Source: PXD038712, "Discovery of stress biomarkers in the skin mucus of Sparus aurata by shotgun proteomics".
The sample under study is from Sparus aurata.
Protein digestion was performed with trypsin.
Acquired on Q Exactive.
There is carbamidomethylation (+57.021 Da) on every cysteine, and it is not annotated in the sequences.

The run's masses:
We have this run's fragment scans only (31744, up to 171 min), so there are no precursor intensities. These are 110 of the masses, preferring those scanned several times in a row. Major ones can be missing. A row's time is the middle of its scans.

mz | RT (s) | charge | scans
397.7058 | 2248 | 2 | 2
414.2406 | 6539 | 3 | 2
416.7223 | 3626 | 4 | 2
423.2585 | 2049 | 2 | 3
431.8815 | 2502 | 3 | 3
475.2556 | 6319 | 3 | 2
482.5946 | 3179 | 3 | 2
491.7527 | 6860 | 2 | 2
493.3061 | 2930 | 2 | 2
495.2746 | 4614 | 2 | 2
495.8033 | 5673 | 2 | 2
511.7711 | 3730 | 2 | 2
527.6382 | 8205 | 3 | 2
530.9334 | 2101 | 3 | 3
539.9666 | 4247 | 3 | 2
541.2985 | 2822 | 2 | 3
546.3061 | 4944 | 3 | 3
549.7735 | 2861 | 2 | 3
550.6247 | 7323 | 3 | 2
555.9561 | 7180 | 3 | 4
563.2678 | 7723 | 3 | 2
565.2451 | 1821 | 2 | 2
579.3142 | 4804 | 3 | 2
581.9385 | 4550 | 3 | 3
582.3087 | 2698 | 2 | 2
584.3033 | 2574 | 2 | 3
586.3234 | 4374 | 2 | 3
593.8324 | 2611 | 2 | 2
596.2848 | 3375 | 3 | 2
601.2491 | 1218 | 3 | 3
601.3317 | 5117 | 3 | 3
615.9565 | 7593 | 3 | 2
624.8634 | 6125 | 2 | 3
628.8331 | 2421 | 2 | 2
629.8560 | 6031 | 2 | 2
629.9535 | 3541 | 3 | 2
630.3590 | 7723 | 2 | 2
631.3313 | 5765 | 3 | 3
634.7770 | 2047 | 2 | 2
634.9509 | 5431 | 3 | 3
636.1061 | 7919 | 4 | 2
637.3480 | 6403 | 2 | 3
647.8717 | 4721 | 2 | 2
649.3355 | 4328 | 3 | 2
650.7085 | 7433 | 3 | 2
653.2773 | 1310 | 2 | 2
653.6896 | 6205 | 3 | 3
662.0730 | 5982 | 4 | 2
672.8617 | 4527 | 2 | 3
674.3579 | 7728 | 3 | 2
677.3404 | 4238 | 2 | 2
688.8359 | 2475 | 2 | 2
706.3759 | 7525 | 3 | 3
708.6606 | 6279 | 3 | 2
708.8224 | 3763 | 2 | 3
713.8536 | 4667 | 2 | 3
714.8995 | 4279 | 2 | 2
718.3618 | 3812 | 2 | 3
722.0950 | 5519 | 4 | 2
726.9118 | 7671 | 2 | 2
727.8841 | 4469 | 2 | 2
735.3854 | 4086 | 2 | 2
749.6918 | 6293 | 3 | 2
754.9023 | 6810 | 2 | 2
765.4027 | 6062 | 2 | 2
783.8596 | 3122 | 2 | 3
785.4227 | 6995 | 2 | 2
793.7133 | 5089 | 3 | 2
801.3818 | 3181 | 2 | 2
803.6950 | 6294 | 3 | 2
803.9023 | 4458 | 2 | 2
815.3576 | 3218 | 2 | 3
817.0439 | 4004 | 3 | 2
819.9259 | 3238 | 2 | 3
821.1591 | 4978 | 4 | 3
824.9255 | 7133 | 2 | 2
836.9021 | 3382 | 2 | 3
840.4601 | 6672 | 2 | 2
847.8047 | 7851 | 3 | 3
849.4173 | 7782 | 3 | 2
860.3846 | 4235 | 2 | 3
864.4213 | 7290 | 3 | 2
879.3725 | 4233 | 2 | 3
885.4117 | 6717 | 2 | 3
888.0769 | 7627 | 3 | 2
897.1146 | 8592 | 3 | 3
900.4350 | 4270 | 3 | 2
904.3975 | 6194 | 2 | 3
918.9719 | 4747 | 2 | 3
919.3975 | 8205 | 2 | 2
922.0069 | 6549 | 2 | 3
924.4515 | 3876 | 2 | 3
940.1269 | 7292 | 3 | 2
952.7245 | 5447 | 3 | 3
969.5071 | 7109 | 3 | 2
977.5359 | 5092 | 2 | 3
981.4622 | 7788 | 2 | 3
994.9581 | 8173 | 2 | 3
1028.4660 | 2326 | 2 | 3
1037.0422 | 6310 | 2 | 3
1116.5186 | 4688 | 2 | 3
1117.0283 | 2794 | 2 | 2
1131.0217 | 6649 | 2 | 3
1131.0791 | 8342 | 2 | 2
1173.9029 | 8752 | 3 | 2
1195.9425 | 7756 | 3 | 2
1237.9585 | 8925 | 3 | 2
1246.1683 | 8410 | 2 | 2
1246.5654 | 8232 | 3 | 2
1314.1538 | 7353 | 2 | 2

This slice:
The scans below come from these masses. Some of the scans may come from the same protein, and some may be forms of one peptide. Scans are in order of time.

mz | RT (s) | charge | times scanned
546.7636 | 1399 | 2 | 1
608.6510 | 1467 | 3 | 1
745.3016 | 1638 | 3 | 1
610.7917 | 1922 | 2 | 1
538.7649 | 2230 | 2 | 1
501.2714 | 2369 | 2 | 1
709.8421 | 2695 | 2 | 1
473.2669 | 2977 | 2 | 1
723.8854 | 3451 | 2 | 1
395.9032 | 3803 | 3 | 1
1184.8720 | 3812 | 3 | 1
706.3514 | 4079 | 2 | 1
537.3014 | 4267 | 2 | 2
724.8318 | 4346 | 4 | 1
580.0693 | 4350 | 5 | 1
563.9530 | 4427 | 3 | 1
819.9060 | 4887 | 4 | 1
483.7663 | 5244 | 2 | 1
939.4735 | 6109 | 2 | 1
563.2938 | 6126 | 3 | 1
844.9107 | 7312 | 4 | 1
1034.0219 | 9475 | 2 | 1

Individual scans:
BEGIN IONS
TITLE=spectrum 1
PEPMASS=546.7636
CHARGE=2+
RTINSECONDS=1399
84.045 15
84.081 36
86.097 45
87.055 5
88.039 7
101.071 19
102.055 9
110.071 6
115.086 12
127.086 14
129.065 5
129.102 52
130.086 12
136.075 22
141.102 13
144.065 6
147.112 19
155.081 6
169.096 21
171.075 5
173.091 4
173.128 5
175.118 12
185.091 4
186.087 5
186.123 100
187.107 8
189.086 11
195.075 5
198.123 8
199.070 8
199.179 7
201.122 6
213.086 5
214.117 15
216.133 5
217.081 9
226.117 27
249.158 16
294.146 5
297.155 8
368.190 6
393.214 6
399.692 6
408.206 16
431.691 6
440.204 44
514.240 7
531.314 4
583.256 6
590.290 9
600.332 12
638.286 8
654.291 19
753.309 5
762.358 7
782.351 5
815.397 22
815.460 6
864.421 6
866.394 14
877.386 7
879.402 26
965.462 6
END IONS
Interpretation: NVPQAAMSM(+15.99)K, 80% / NVPQAAM(+15.99)SMK, 15%
Source protein: D-3-phosphoglycerate dehydrogenase (PHGDH, A0A671YUI3)
Ions assigned (top candidate):
186.12,a2
129.10,y1-H2O
440.20,y8++
84.08,imm(K-NH3)
879.40,y8
101.07,imm(Q)
654.29,y6
147.11,y1
408.21,y8-CH4SO++
214.12,b2
84.05,imm(Q-NH3)
130.09,y1-NH3
590.29,y6-CH4SO
297.16,PQA internal
368.19,PQAA internal
583.26,y5
431.69,y8-NH3++
294.15,y2
782.35,y7
87.06,a1

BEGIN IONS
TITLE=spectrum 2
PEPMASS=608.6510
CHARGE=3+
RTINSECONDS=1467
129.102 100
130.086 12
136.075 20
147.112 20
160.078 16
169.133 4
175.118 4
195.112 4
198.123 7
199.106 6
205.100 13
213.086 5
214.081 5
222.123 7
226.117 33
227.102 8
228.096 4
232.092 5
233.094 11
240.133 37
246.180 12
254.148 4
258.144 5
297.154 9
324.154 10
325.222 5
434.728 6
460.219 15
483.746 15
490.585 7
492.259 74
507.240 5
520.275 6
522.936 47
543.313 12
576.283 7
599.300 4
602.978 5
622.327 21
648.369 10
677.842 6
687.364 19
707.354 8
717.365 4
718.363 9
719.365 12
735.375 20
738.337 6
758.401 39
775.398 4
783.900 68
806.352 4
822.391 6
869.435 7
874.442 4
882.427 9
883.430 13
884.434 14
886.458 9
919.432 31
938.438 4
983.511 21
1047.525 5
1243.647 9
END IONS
Interpretation: EKPPEPVKPDVTSSGEK, 99%
Source protein: Cysteine and histidine-rich domain-containing protein 1 (CHORDC1, A0A671VPM1)
Ions assigned:
129.10,y1-H2O
783.90,y15++
522.94,y15+++
240.13,b2-H2O
919.43,y9
622.33,y12++
735.38,y14++
147.11,y1
460.22,y9++
130.09,y1-NH3
324.15,PPE internal
648.37,PPEPVK internal
1243.65,y12
707.35,y7
490.59,y14+++
677.84,y13-H2O++
520.28,PPEPV internal
325.22,PVK internal
1047.53,y10
232.09,SSG internal
507.24,y5
214.08,SSG-H2O internal
602.98,precursor-NH3+++
258.14,b2

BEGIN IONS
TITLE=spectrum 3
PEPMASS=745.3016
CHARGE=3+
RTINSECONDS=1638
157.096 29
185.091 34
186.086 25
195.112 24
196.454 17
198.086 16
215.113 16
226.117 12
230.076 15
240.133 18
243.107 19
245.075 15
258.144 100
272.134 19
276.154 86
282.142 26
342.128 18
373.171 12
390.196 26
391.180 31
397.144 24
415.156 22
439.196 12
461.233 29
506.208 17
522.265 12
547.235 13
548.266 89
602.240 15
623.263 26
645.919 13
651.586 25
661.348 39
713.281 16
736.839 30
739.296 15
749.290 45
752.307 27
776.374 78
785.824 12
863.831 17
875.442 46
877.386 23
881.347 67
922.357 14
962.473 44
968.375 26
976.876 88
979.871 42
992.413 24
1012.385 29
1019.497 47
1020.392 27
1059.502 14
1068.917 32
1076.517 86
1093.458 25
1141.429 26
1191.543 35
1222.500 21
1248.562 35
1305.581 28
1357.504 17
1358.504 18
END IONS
Interpretation: unidentified

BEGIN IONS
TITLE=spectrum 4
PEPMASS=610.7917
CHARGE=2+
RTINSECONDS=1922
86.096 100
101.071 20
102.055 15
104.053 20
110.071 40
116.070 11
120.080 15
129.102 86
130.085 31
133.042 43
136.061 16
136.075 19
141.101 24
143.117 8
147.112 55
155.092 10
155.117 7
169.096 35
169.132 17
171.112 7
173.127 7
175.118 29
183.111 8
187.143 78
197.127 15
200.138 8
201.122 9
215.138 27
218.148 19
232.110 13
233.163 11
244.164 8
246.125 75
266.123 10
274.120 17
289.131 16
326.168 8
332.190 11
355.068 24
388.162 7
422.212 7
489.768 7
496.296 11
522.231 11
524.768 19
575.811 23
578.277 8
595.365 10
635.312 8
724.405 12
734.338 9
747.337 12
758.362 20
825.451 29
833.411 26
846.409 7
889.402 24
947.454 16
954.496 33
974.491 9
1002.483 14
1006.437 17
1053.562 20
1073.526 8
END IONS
Interpretation: CINPTLTCNK, 99%
Source protein: Complement component 6, duplicate 2 (LOC115592262, A0A671WTN8)
Ions assigned:
86.10,imm(L/I)
129.10,y1-H2O
246.13,a2
147.11,y1
133.04,a1
130.09,y1-NH3
833.41,y7
274.12,b2
947.45,y8
522.23,y4
635.31,y5
388.16,b3

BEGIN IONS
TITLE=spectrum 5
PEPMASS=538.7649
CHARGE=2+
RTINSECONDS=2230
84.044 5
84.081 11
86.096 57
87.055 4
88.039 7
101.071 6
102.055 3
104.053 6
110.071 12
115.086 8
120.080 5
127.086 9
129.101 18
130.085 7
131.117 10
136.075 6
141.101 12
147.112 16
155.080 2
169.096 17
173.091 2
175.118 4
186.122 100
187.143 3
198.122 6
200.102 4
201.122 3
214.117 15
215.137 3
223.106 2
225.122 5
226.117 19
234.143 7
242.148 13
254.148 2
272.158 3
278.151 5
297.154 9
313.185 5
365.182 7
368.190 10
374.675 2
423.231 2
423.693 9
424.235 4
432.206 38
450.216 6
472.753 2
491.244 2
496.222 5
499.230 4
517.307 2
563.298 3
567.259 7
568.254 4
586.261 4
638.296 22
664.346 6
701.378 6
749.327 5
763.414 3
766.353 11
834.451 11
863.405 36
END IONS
Interpretation: NVPQAAMSMK, 99%
Source protein: D-3-phosphoglycerate dehydrogenase (PHGDH, A0A671YUI3)
Ions assigned:
186.12,a2
432.21,y8++
863.41,y8
638.30,y6
226.12,PQ internal
129.10,y1-H2O
147.11,y1
214.12,b2
84.08,imm(K-NH3)
766.35,y7
368.19,PQAA internal
297.15,PQA internal
423.69,y8-NH3++
130.09,y1-NH3
567.26,y5
365.18,y3
104.05,imm(M)
101.07,imm(Q)
198.12,PQ-CO internal
496.22,y4
749.33,y7-NH3
84.04,imm(Q-NH3)
278.15,y2
87.06,a1
499.23,PQAAM internal
586.26,PQAAMS internal
200.10,QA internal
374.68,y7-H2O++
Probable co-eluting peptide: IQAVTITDSK [z=2] - y2 234.14, b2 242.15, b3 313.19, y4 450.22, y5 563.30, y6 664.35, y7 763.41, y8 834.45

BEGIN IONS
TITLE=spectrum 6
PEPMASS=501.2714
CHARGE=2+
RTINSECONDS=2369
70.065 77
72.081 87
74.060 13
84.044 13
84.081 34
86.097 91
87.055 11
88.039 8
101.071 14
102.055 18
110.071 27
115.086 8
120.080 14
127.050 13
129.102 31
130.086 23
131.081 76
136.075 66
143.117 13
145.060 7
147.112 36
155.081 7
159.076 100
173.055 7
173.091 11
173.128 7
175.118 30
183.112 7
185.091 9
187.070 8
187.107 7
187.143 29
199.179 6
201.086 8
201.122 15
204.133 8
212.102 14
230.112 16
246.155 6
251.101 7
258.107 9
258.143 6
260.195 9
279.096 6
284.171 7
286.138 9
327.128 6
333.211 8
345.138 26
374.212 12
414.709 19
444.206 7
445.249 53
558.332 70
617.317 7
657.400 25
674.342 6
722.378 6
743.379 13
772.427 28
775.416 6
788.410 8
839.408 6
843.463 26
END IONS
Interpretation: SAADVIAQAR, 99%
Source protein: Dihydropyrimidinase like 2b (DPYSL2, A0A671Z2J7)
Ions assigned:
159.08,b2
86.10,imm(L/I)
72.08,imm(V)
131.08,a2
558.33,y5
445.25,y4
175.12,y1
772.43,y7
843.46,y8
345.14,b4
657.40,y6
230.11,b3
101.07,imm(Q)
212.10,b3-H2O
84.04,imm(Q-NH3)
374.21,y3
286.14,ADV internal
258.11,AAD internal
88.04,imm(D)
187.07,AD internal
444.21,b5
327.13,b4-H2O
246.16,y2

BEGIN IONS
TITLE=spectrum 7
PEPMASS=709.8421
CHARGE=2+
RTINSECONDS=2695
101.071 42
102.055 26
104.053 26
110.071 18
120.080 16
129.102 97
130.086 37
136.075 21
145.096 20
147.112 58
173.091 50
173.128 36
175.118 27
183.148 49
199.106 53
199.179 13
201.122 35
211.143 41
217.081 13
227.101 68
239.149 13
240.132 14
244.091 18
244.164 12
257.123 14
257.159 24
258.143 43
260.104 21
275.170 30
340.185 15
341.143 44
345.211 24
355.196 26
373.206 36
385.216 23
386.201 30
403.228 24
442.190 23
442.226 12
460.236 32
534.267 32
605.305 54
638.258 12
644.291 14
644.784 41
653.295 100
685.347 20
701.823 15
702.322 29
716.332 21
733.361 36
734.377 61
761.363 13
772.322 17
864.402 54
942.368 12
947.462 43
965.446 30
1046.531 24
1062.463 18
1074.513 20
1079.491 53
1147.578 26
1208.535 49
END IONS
Interpretation: LPENTMQAMQQK, 99%
Source protein: Actinin, alpha 1 (ACTN1, A0A671YEA6)
Ions assigned:
653.30,y11++
129.10,y1-H2O
227.10,PE internal
147.11,y1
605.31,y5
864.40,y7
1079.49,y9
199.11,PE-CO internal
1208.54,y10
183.15,a2
341.14,PEN internal
258.14,y2-NH3
101.07,imm(Q)
211.14,b2
644.78,y11-NH3++
130.09,y1-NH3
733.36,y6
534.27,y4
965.45,y8
275.17,y2
386.20,y3-NH3
104.05,imm(M)
102.06,imm(E)
403.23,y3
257.16,y2-H2O
385.22,y3-H2O
442.19,PENT internal
260.10,MQ internal
716.33,y6-NH3
1062.46,y9-NH3
244.09,EN internal
340.19,b3
644.29,y11-H2O++
257.12,QQ internal

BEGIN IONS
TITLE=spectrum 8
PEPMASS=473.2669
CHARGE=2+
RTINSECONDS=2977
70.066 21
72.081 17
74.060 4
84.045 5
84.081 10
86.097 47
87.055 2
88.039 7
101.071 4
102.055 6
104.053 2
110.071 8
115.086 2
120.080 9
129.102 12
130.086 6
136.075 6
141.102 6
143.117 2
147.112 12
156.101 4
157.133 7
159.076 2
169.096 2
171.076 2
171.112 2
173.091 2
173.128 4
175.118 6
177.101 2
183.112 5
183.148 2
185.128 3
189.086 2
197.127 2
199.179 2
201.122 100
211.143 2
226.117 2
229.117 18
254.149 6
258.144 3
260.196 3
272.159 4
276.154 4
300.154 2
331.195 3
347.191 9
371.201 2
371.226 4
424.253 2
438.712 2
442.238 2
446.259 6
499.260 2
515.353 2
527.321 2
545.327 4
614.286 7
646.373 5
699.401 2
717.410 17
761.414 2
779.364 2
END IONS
Interpretation: DIATVVAEK, 99%
Source protein: Ribosome maturation protein SBDS (SBDS, A0A671WH79)
Ions assigned:
201.12,a2
86.10,imm(L/I)
229.12,b2
717.41,y7
72.08,imm(V)
147.11,y1
129.10,y1-H2O
84.08,imm(K-NH3)
347.19,y3
157.13,IA-CO internal
88.04,a1
130.09,y1-NH3
446.26,y4
102.06,imm(E)
646.37,y6
84.05,imm(E-H2O)
74.06,imm(T)
272.16,a3
276.15,y2
545.33,y5
371.23,ATVV internal
258.14,y2-H2O
185.13,IA internal
300.15,b3
171.11,VA internal
173.09,AT internal
699.40,y7-H2O
143.12,VA-CO internal
527.32,y5-H2O

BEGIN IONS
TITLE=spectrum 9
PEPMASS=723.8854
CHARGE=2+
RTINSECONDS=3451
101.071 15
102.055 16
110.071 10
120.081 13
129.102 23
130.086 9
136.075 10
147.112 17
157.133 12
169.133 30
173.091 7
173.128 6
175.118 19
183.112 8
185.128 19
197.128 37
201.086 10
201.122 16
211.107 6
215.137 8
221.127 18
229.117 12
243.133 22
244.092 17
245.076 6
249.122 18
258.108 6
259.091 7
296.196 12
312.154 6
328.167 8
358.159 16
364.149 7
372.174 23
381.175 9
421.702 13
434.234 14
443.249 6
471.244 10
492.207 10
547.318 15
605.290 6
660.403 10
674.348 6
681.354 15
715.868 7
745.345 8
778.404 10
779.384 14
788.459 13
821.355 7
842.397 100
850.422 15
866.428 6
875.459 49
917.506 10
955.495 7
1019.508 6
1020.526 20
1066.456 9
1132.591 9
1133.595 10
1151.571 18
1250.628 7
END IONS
Interpretation: VPVMGLATSTQQSK, 99%
Source protein: Ribosome biogenesis regulatory protein (RRS1, A0A671YLJ6)
Ions assigned:
197.13,b2
169.13,a2
129.10,y1-H2O
1020.53,y10
1151.57,y11
147.11,y1
850.42,y8
101.07,imm(Q)
779.38,y7
296.20,b3
130.09,y1-NH3
328.17,PVM internal
1250.63,y12
674.35,y13++
Probable co-eluting peptide: TFDQLPPEESQR [z=2] - y1 175.12, b2 249.12, b3 364.15, b4 492.21, b5 605.29, y6 745.35, y7 842.40

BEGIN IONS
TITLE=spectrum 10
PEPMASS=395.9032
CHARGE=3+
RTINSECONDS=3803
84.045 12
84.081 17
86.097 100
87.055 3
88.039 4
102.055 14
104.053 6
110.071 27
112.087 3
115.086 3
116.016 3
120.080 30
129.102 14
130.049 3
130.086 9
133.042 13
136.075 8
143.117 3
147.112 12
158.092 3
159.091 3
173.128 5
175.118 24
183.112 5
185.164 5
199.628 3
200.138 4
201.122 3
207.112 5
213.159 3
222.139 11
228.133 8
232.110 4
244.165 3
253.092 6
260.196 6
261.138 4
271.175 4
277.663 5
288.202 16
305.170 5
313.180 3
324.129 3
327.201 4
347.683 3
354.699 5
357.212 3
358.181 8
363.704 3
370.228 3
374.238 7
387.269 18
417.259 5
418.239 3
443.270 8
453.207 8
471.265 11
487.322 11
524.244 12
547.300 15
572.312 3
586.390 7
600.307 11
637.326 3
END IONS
Interpretation: GRGSLEVLNLK, 99%
Source protein: Ribosome maturation protein SBDS (SBDS, A0A671WH79)
Ions assigned:
86.10,imm(L/I)
84.08,imm(K-NH3)
102.06,imm(E)
129.10,y1-H2O
84.05,imm(E-H2O)
147.11,y1
487.32,y4
600.31,b6
471.27,b5
130.09,y1-NH3
358.18,b4
443.27,a5
586.39,y5
374.24,y3
260.20,y2
327.20,VLN internal
244.17,y4++
572.31,a6
112.09,imm(R-NH3)
87.06,imm(N)
357.21,y3-NH3

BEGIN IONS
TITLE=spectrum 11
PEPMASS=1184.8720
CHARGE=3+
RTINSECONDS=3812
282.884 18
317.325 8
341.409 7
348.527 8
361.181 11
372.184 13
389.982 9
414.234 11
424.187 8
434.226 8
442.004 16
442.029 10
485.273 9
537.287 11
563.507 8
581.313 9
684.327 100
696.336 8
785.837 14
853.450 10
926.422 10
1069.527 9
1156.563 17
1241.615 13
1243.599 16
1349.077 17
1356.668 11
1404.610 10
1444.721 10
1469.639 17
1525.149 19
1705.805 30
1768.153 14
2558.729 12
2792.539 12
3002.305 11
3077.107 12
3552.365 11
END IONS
Interpretation: AAQTLQNQAQQTAEGHAEDSDDVNGSSLPPEGER picked at isotope +2, 55%
Source protein: EPS8 signaling adaptor L1a (eps8l1a, A0A671W900), if the peptide is right
Ions assigned:
684.33,y6
1525.15,y29-NH3++
1469.64,y28++
1241.62,y12
372.18,b4
414.23,AQTL internal
361.18,y3
485.27,b5

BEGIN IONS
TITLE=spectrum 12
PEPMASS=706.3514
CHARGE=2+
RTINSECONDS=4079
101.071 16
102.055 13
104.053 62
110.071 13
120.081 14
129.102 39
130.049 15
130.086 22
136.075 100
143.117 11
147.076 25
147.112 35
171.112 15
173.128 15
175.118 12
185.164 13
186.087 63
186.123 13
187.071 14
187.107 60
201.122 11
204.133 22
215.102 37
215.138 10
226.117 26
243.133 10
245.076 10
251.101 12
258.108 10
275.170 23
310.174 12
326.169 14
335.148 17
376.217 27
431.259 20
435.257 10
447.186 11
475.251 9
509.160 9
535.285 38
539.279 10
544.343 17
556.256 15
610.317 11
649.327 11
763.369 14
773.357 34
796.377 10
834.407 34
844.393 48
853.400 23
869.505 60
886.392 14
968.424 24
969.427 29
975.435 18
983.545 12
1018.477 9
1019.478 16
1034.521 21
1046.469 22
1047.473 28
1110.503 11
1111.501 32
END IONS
Interpretation: DVYSLANNPQYK, 90%
Source protein: Calpain 7 (CAPN7, A0A671VV69)
Ions assigned:
136.08,imm(Y)
187.11,a2
129.10,y1-H2O
535.29,y4
215.10,b2
147.11,y1
834.41,y7
130.09,y1-NH3
1034.52,y9
101.07,imm(Q)
310.17,y2
447.19,b4-H2O
Probable co-eluting peptide: IMRGEADAMAVDGGEAYTAGK [z=3] - y2 204.13, y3 275.17, y4 376.22, y5 539.28, y6 610.32, b7 773.36, y8 796.38, b8 844.39, y9 853.40, y10 968.42, b9 975.44, b10 1046.47

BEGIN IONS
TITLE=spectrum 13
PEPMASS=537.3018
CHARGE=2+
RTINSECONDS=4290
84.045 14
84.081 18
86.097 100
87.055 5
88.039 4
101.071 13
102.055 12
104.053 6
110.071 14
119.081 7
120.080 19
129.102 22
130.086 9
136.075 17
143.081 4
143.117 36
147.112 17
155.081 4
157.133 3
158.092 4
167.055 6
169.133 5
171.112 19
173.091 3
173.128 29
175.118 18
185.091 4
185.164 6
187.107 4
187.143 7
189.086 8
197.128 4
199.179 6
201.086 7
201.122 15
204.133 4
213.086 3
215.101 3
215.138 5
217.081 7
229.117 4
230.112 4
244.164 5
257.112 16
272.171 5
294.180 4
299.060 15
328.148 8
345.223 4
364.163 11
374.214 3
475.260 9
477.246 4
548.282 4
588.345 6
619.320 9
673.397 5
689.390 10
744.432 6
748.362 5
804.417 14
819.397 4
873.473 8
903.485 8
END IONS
Interpretation: GIVDTLTAQR, 90%
Source protein: Desmoplakin (DSP, A0A671Y523)
Ions assigned:
86.10,imm(L/I)
143.12,a2
171.11,b2
175.12,y1
84.05,imm(Q-NH3)
804.42,y7
101.07,imm(Q)
689.39,y6
475.26,y4
903.49,y8
588.35,y5
158.09,y1-NH3
88.04,imm(D)
374.21,y3
Probable co-eluting peptide: SLEASIQGLR [z=2] - b2 201.12, y3 345.22, y6 673.40, y7 744.43, y8 873.47

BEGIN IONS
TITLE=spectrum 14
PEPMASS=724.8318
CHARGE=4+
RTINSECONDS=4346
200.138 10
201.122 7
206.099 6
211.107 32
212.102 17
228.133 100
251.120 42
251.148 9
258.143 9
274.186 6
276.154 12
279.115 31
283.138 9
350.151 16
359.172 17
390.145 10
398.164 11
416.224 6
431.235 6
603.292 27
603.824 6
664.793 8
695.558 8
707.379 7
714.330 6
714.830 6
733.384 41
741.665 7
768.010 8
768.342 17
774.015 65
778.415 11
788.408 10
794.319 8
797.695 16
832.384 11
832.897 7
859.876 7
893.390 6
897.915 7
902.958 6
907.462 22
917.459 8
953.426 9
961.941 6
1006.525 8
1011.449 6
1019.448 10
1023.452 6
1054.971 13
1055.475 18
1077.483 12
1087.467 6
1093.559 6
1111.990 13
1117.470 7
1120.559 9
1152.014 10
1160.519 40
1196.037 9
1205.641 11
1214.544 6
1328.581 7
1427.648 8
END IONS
Interpretation: VQMFAPNADQMHVVNHCEGKPTEEK, 99%
Source protein: Si:ch211-153b23.5 (si:ch211-153b23.5, A0A671W9C1)
Ions assigned:
228.13,b2
774.02,y20+++
251.12,MF-CO internal
1160.52,y20++
211.11,b2-NH3
279.12,MF internal
603.29,y5
212.10,PN internal
359.17,b3
350.15,MFA internal
797.70,b21+++
1111.99,y19++
276.15,y2
1077.48,y9
398.16,PNAD internal
832.38,y14++
1152.01,y20-NH3++
788.41,y7
200.14,a2
1019.45,y17++
953.43,y16-NH3++
283.14,APN internal
1196.04,b21++
258.14,y2-H2O
664.79,y11++
1427.65,y12
917.46,y8
1328.58,y11
741.67,y19+++
897.92,y15++
961.94,y16++
714.83,y12++ isotope
1214.54,y10
714.33,y12++

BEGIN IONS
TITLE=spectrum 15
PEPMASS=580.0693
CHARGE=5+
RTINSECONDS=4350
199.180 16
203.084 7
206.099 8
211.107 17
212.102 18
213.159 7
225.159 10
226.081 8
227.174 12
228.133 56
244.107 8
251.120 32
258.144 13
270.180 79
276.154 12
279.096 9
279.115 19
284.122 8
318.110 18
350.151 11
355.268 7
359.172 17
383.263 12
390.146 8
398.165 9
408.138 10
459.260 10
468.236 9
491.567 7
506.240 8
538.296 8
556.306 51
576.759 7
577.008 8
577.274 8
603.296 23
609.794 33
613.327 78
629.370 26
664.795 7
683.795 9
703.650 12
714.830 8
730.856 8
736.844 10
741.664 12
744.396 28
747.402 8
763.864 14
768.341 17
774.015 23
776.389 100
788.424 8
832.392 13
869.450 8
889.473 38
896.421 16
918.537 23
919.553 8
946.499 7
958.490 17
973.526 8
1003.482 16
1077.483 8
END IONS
Same neutral mass as scan 14, at another charge and at about the same time. The peaks in common include scan 14's b3, y2, y5, y9, y11++, y14++, y19+++ and y20+++.
Interpretation: VQMFAPNADQMHVVNHCEGKPTEEK, 99%
Source protein: Si:ch211-153b23.5 (si:ch211-153b23.5, A0A671W9C1)
Ions assigned:
228.13,b2
774.02,y20+++
603.30,y5
211.11,b2-NH3
359.17,b3
763.86,y13++
258.14,y2-H2O
832.39,y14++
276.15,y2
741.66,y19+++
350.15,MFA internal
398.17,PNAD internal
506.24,b4
577.27,b5
1077.48,y9
664.80,y11++

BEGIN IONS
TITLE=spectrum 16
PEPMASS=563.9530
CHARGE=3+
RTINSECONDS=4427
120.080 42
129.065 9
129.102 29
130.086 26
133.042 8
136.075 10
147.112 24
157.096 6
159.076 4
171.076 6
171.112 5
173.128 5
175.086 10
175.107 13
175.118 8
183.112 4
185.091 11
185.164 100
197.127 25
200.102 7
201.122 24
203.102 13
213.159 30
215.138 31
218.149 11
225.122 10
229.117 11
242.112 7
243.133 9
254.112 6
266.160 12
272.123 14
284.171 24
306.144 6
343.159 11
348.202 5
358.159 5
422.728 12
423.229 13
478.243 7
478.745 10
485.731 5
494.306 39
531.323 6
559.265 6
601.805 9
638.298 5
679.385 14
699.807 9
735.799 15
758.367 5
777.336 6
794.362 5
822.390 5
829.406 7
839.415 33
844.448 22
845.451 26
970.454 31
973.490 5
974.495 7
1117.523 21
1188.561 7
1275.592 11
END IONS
Interpretation: LVTTSAFMCNAPIHK, 99%
Source protein: Si:ch211-153b23.5 (si:ch211-153b23.5, A0A671W9C1)
Ions assigned:
185.16,a2
120.08,imm(F)
494.31,y4
839.42,y7
970.45,y8
213.16,b2
129.10,y1-H2O
130.09,y1-NH3
147.11,y1
201.12,VT internal
284.17,y2
1117.52,y9
679.39,y6
175.11,TT-CO internal
203.10,TT internal
266.16,y2-H2O
185.09,TT-H2O internal
1275.59,y11
133.04,imm(C(cam))
1188.56,y10
306.14,SAF internal
559.27,y9++
822.39,y7-NH3
173.13,VT-CO internal
638.30,y11++
348.20,PIH internal
485.73,y8++
159.08,SA internal
183.11,VT-H2O internal

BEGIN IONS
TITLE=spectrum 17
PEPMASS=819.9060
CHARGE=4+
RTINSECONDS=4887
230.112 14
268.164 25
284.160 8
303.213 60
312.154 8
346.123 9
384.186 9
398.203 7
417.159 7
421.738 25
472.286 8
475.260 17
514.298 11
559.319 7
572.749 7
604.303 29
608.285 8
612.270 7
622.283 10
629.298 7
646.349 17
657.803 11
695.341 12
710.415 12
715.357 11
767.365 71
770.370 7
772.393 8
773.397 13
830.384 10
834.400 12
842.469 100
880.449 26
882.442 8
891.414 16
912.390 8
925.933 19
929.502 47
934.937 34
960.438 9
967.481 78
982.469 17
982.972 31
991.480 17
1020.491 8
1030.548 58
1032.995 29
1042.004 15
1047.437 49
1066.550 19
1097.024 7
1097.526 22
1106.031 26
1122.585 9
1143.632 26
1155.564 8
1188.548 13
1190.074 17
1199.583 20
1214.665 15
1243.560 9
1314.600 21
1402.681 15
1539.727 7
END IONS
Interpretation: ATTEDRNTALDTLHQNSITQVSIYEGDKR, 99%
Source protein: Actin-related protein 2/3 complex subunit (ARPC1B, A0A671U359)
Ions assigned:
967.48,y8
767.37,y6
303.21,y2
934.94,b17++
982.97,b18-NH3++
1033.00,b19-H2O++
604.30,y5
880.45,y7
1106.03,b20++
1097.53,b20-NH3++
925.93,b17-H2O++
1066.55,y9
1190.07,b22-H2O++
475.26,y4
991.48,b18++
982.47,b18-H2O++
891.41,b16++
1402.68,b13
1042.00,b19++
230.11,TQ internal
1188.55,b11
834.40,b15++
384.19,y6++
960.44,b9
346.12,TED internal
1155.56,b21++
770.37,b14++
1539.73,b14
1097.02,b20-H2O++

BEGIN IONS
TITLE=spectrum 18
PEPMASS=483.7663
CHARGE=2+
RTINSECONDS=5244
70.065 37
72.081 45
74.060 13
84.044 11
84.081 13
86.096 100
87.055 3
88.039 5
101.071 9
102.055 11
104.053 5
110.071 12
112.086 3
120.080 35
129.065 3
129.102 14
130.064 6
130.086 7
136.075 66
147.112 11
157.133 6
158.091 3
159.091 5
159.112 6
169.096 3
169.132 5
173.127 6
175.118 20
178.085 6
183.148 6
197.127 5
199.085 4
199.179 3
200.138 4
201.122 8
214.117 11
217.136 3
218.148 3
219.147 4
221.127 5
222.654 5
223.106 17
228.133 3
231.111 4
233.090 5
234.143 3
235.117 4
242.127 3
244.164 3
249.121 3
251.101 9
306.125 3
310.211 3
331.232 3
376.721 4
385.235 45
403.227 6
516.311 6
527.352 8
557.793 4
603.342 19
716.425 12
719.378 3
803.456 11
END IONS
Interpretation: YSLSLLDR, 99%
Source protein: EPS8 signaling adaptor L1a (eps8l1a, A0A671W900)
Ions assigned:
86.10,imm(L/I)
136.08,imm(Y)
175.12,y1
603.34,y5
223.11,a2
716.43,y6
803.46,y7
251.10,b2
403.23,y3
516.31,y4
233.09,b2-H2O
88.04,imm(D)
112.09,imm(R-NH3)
158.09,y1-NH3

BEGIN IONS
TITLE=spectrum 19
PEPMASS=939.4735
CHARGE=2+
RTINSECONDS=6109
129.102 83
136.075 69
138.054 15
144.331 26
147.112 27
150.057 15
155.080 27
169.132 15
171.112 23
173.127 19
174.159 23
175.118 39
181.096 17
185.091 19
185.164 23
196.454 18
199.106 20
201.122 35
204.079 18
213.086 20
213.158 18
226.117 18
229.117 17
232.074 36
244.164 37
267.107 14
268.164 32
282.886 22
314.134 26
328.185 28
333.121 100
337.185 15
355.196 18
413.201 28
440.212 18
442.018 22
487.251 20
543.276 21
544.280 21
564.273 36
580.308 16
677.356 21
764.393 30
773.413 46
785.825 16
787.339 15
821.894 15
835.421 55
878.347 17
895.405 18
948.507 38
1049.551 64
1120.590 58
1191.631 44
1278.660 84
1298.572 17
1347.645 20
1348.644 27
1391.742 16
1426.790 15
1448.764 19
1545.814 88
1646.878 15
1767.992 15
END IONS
Interpretation: CATPGLSAATLASLGGTSSR, 99%
Source protein: Leucine-rich repeat flightless-interacting protein 2 (LRRFIP2, A0A671XM37)
Ions assigned:
333.12,b3
1545.81,y17
1278.66,y14
1049.55,y11
1120.59,y12
835.42,y9
773.41,y17++
1191.63,y13
175.12,y1
948.51,y10
232.07,b2
564.27,y6
201.12,LS internal
268.16,PGL internal
764.39,y8
155.08,PG internal
171.11,GL internal
677.36,y7
199.11,TP internal
1448.76,y16
173.13,LS-CO internal
355.20,PGLS internal
204.08,a2
181.10,TP-H2O internal
1391.74,y15
1646.88,y18

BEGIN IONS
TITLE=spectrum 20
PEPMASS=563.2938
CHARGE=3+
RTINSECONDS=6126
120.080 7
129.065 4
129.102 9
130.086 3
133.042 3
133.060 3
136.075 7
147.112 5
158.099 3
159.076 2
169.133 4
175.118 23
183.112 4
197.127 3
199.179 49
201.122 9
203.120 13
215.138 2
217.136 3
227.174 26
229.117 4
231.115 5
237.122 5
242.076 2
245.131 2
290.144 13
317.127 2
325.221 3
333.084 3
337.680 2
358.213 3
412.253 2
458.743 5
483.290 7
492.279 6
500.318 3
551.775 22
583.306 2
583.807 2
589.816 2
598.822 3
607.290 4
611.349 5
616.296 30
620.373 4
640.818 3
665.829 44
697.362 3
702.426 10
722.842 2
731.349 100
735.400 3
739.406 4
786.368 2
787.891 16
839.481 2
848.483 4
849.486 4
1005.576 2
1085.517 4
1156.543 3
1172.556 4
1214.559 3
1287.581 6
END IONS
Interpretation: LLMVEGELERVEDR, 99%
Source protein: Tropomyosin alpha-3 chain-like (LOC115581997, A0A671UX99)
Ions assigned:
731.35,y12++
199.18,a2
665.83,y11++
616.30,y10++
227.17,b2
175.12,y1
551.78,y9++
787.89,y13++
290.14,y2
203.12,MV-CO internal
201.12,VE-CO internal
231.12,MV internal
458.74,y7++
229.12,VE internal
607.29,y10-H2O++
1085.52,y9-NH3
358.21,b3
217.14,LM-CO internal
1214.56,y10-NH3
337.68,y5++
786.37,y6-NH3
722.84,y12-NH3++
245.13,LM internal
Probable co-eluting peptide: KPVSAQQLLDCGVLDKPTFK [z=4] - y1 147.11, b3 325.22, b4 412.25, b5 483.29, y4 492.28, b6 611.35, y5 620.37, y6 735.40, b7 739.41, y7 848.48

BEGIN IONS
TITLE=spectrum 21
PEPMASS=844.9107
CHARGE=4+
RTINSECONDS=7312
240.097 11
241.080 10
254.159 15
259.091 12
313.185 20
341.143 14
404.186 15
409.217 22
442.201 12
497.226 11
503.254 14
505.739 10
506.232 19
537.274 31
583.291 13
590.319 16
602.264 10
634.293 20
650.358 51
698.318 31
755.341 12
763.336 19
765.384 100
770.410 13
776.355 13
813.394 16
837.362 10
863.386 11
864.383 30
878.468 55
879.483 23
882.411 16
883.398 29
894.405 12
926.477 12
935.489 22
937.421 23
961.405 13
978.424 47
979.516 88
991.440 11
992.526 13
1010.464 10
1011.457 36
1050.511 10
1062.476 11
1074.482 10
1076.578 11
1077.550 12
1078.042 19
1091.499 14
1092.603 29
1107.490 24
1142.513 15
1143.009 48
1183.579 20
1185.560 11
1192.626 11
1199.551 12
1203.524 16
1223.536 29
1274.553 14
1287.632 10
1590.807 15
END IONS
Interpretation: RPGGNTN(+0.98)GQQPDPSEHISPNEALTLDLQSFR, 98%
Source protein: RRM domain-containing protein (A0A671VM06)
Ions assigned:
765.38,y6
979.52,y8
878.47,y7
650.36,y5
1143.01,b22++
1011.46,b10
698.32,b7
537.27,y4
883.40,b9
1223.54,b12
1092.60,y9
1107.49,b21++
937.42,b18++
409.22,y3
1183.58,y21++
506.23,b10++
254.16,b2
1590.81,y14
341.14,QPD internal
583.29,b6
1199.55,b23++
442.20,b9++
755.34,b8
1077.55,y19++
497.23,b10-H2O++
837.36,b16++

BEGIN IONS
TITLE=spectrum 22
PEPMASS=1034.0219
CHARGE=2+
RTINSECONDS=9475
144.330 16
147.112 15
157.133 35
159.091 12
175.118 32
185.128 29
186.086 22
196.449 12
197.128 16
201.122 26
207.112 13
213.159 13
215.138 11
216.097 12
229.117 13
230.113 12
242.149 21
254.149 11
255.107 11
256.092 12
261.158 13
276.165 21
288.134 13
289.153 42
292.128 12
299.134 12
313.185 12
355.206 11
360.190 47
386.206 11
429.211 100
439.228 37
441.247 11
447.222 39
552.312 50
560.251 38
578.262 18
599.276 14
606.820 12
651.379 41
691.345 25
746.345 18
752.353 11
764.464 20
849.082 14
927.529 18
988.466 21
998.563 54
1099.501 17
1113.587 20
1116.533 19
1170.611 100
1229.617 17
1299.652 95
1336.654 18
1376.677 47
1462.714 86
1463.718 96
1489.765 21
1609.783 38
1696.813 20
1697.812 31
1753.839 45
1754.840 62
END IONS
Interpretation: unknown

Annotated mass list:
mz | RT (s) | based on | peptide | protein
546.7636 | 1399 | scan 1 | NVPQAAMSM(+15.99)K (site uncertain) | PHGDH
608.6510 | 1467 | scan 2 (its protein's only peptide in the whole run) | EKPPEPVKPDVTSSGEK | CHORDC1 (rests on one peptide)
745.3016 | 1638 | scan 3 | unknown | -
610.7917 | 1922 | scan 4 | CINPTLTCNK | Complement component 6, duplicate 2 (A0A671WTN8)
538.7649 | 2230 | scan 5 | NVPQAAMSMK | PHGDH
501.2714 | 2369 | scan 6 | SAADVIAQAR | DPYSL2
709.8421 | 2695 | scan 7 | LPENTMQAMQQK | ACTN1
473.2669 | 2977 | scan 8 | DIATVVAEK | SBDS
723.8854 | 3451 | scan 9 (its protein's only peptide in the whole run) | VPVMGLATSTQQSK | RRS1 (rests on one peptide)
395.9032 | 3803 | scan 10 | GRGSLEVLNLK | SBDS
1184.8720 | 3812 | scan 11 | AAQTLQNQAQQTAEGHAEDSDDVNGSSLPPEGER picked at isotope +2 (uncertain) | eps8l1a, if the peptide is right
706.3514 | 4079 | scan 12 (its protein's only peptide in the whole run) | DVYSLANNPQYK | CAPN7 (rests on one peptide)
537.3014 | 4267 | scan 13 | GIVDTLTAQR | DSP
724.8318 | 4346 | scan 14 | VQMFAPNADQMHVVNHCEGKPTEEK | si:ch211-153b23.5
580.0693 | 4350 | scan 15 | VQMFAPNADQMHVVNHCEGKPTEEK | si:ch211-153b23.5
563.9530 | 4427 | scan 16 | LVTTSAFMCNAPIHK | si:ch211-153b23.5
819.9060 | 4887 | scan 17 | ATTEDRNTALDTLHQNSITQVSIYEGDKR | ARPC1B
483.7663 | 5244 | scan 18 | YSLSLLDR | eps8l1a
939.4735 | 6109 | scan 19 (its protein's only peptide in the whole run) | CATPGLSAATLASLGGTSSR | LRRFIP2 (rests on one peptide)
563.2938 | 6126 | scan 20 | LLMVEGELERVEDR | Tropomyosin alpha-3 chain-like (A0A671UX99)
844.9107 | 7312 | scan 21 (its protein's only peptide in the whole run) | RPGGNTN(+0.98)GQQPDPSEHISPNEALTLDLQSFR | RRM domain-containing protein (A0A671VM06) (rests on one peptide)
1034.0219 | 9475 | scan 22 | unknown | -

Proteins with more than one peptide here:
- Scans 8 and 10: 2 peptides of Ribosome maturation protein SBDS (SBDS, A0A671WH79). These scans cover residues 110-118 and 230-240 of its 249 residues.
- Scans 14, 15 and 16: 2 peptides of Si:ch211-153b23.5 (si:ch211-153b23.5, A0A671W9C1). These scans cover residues 37-61 and 194-208 of its 224 residues.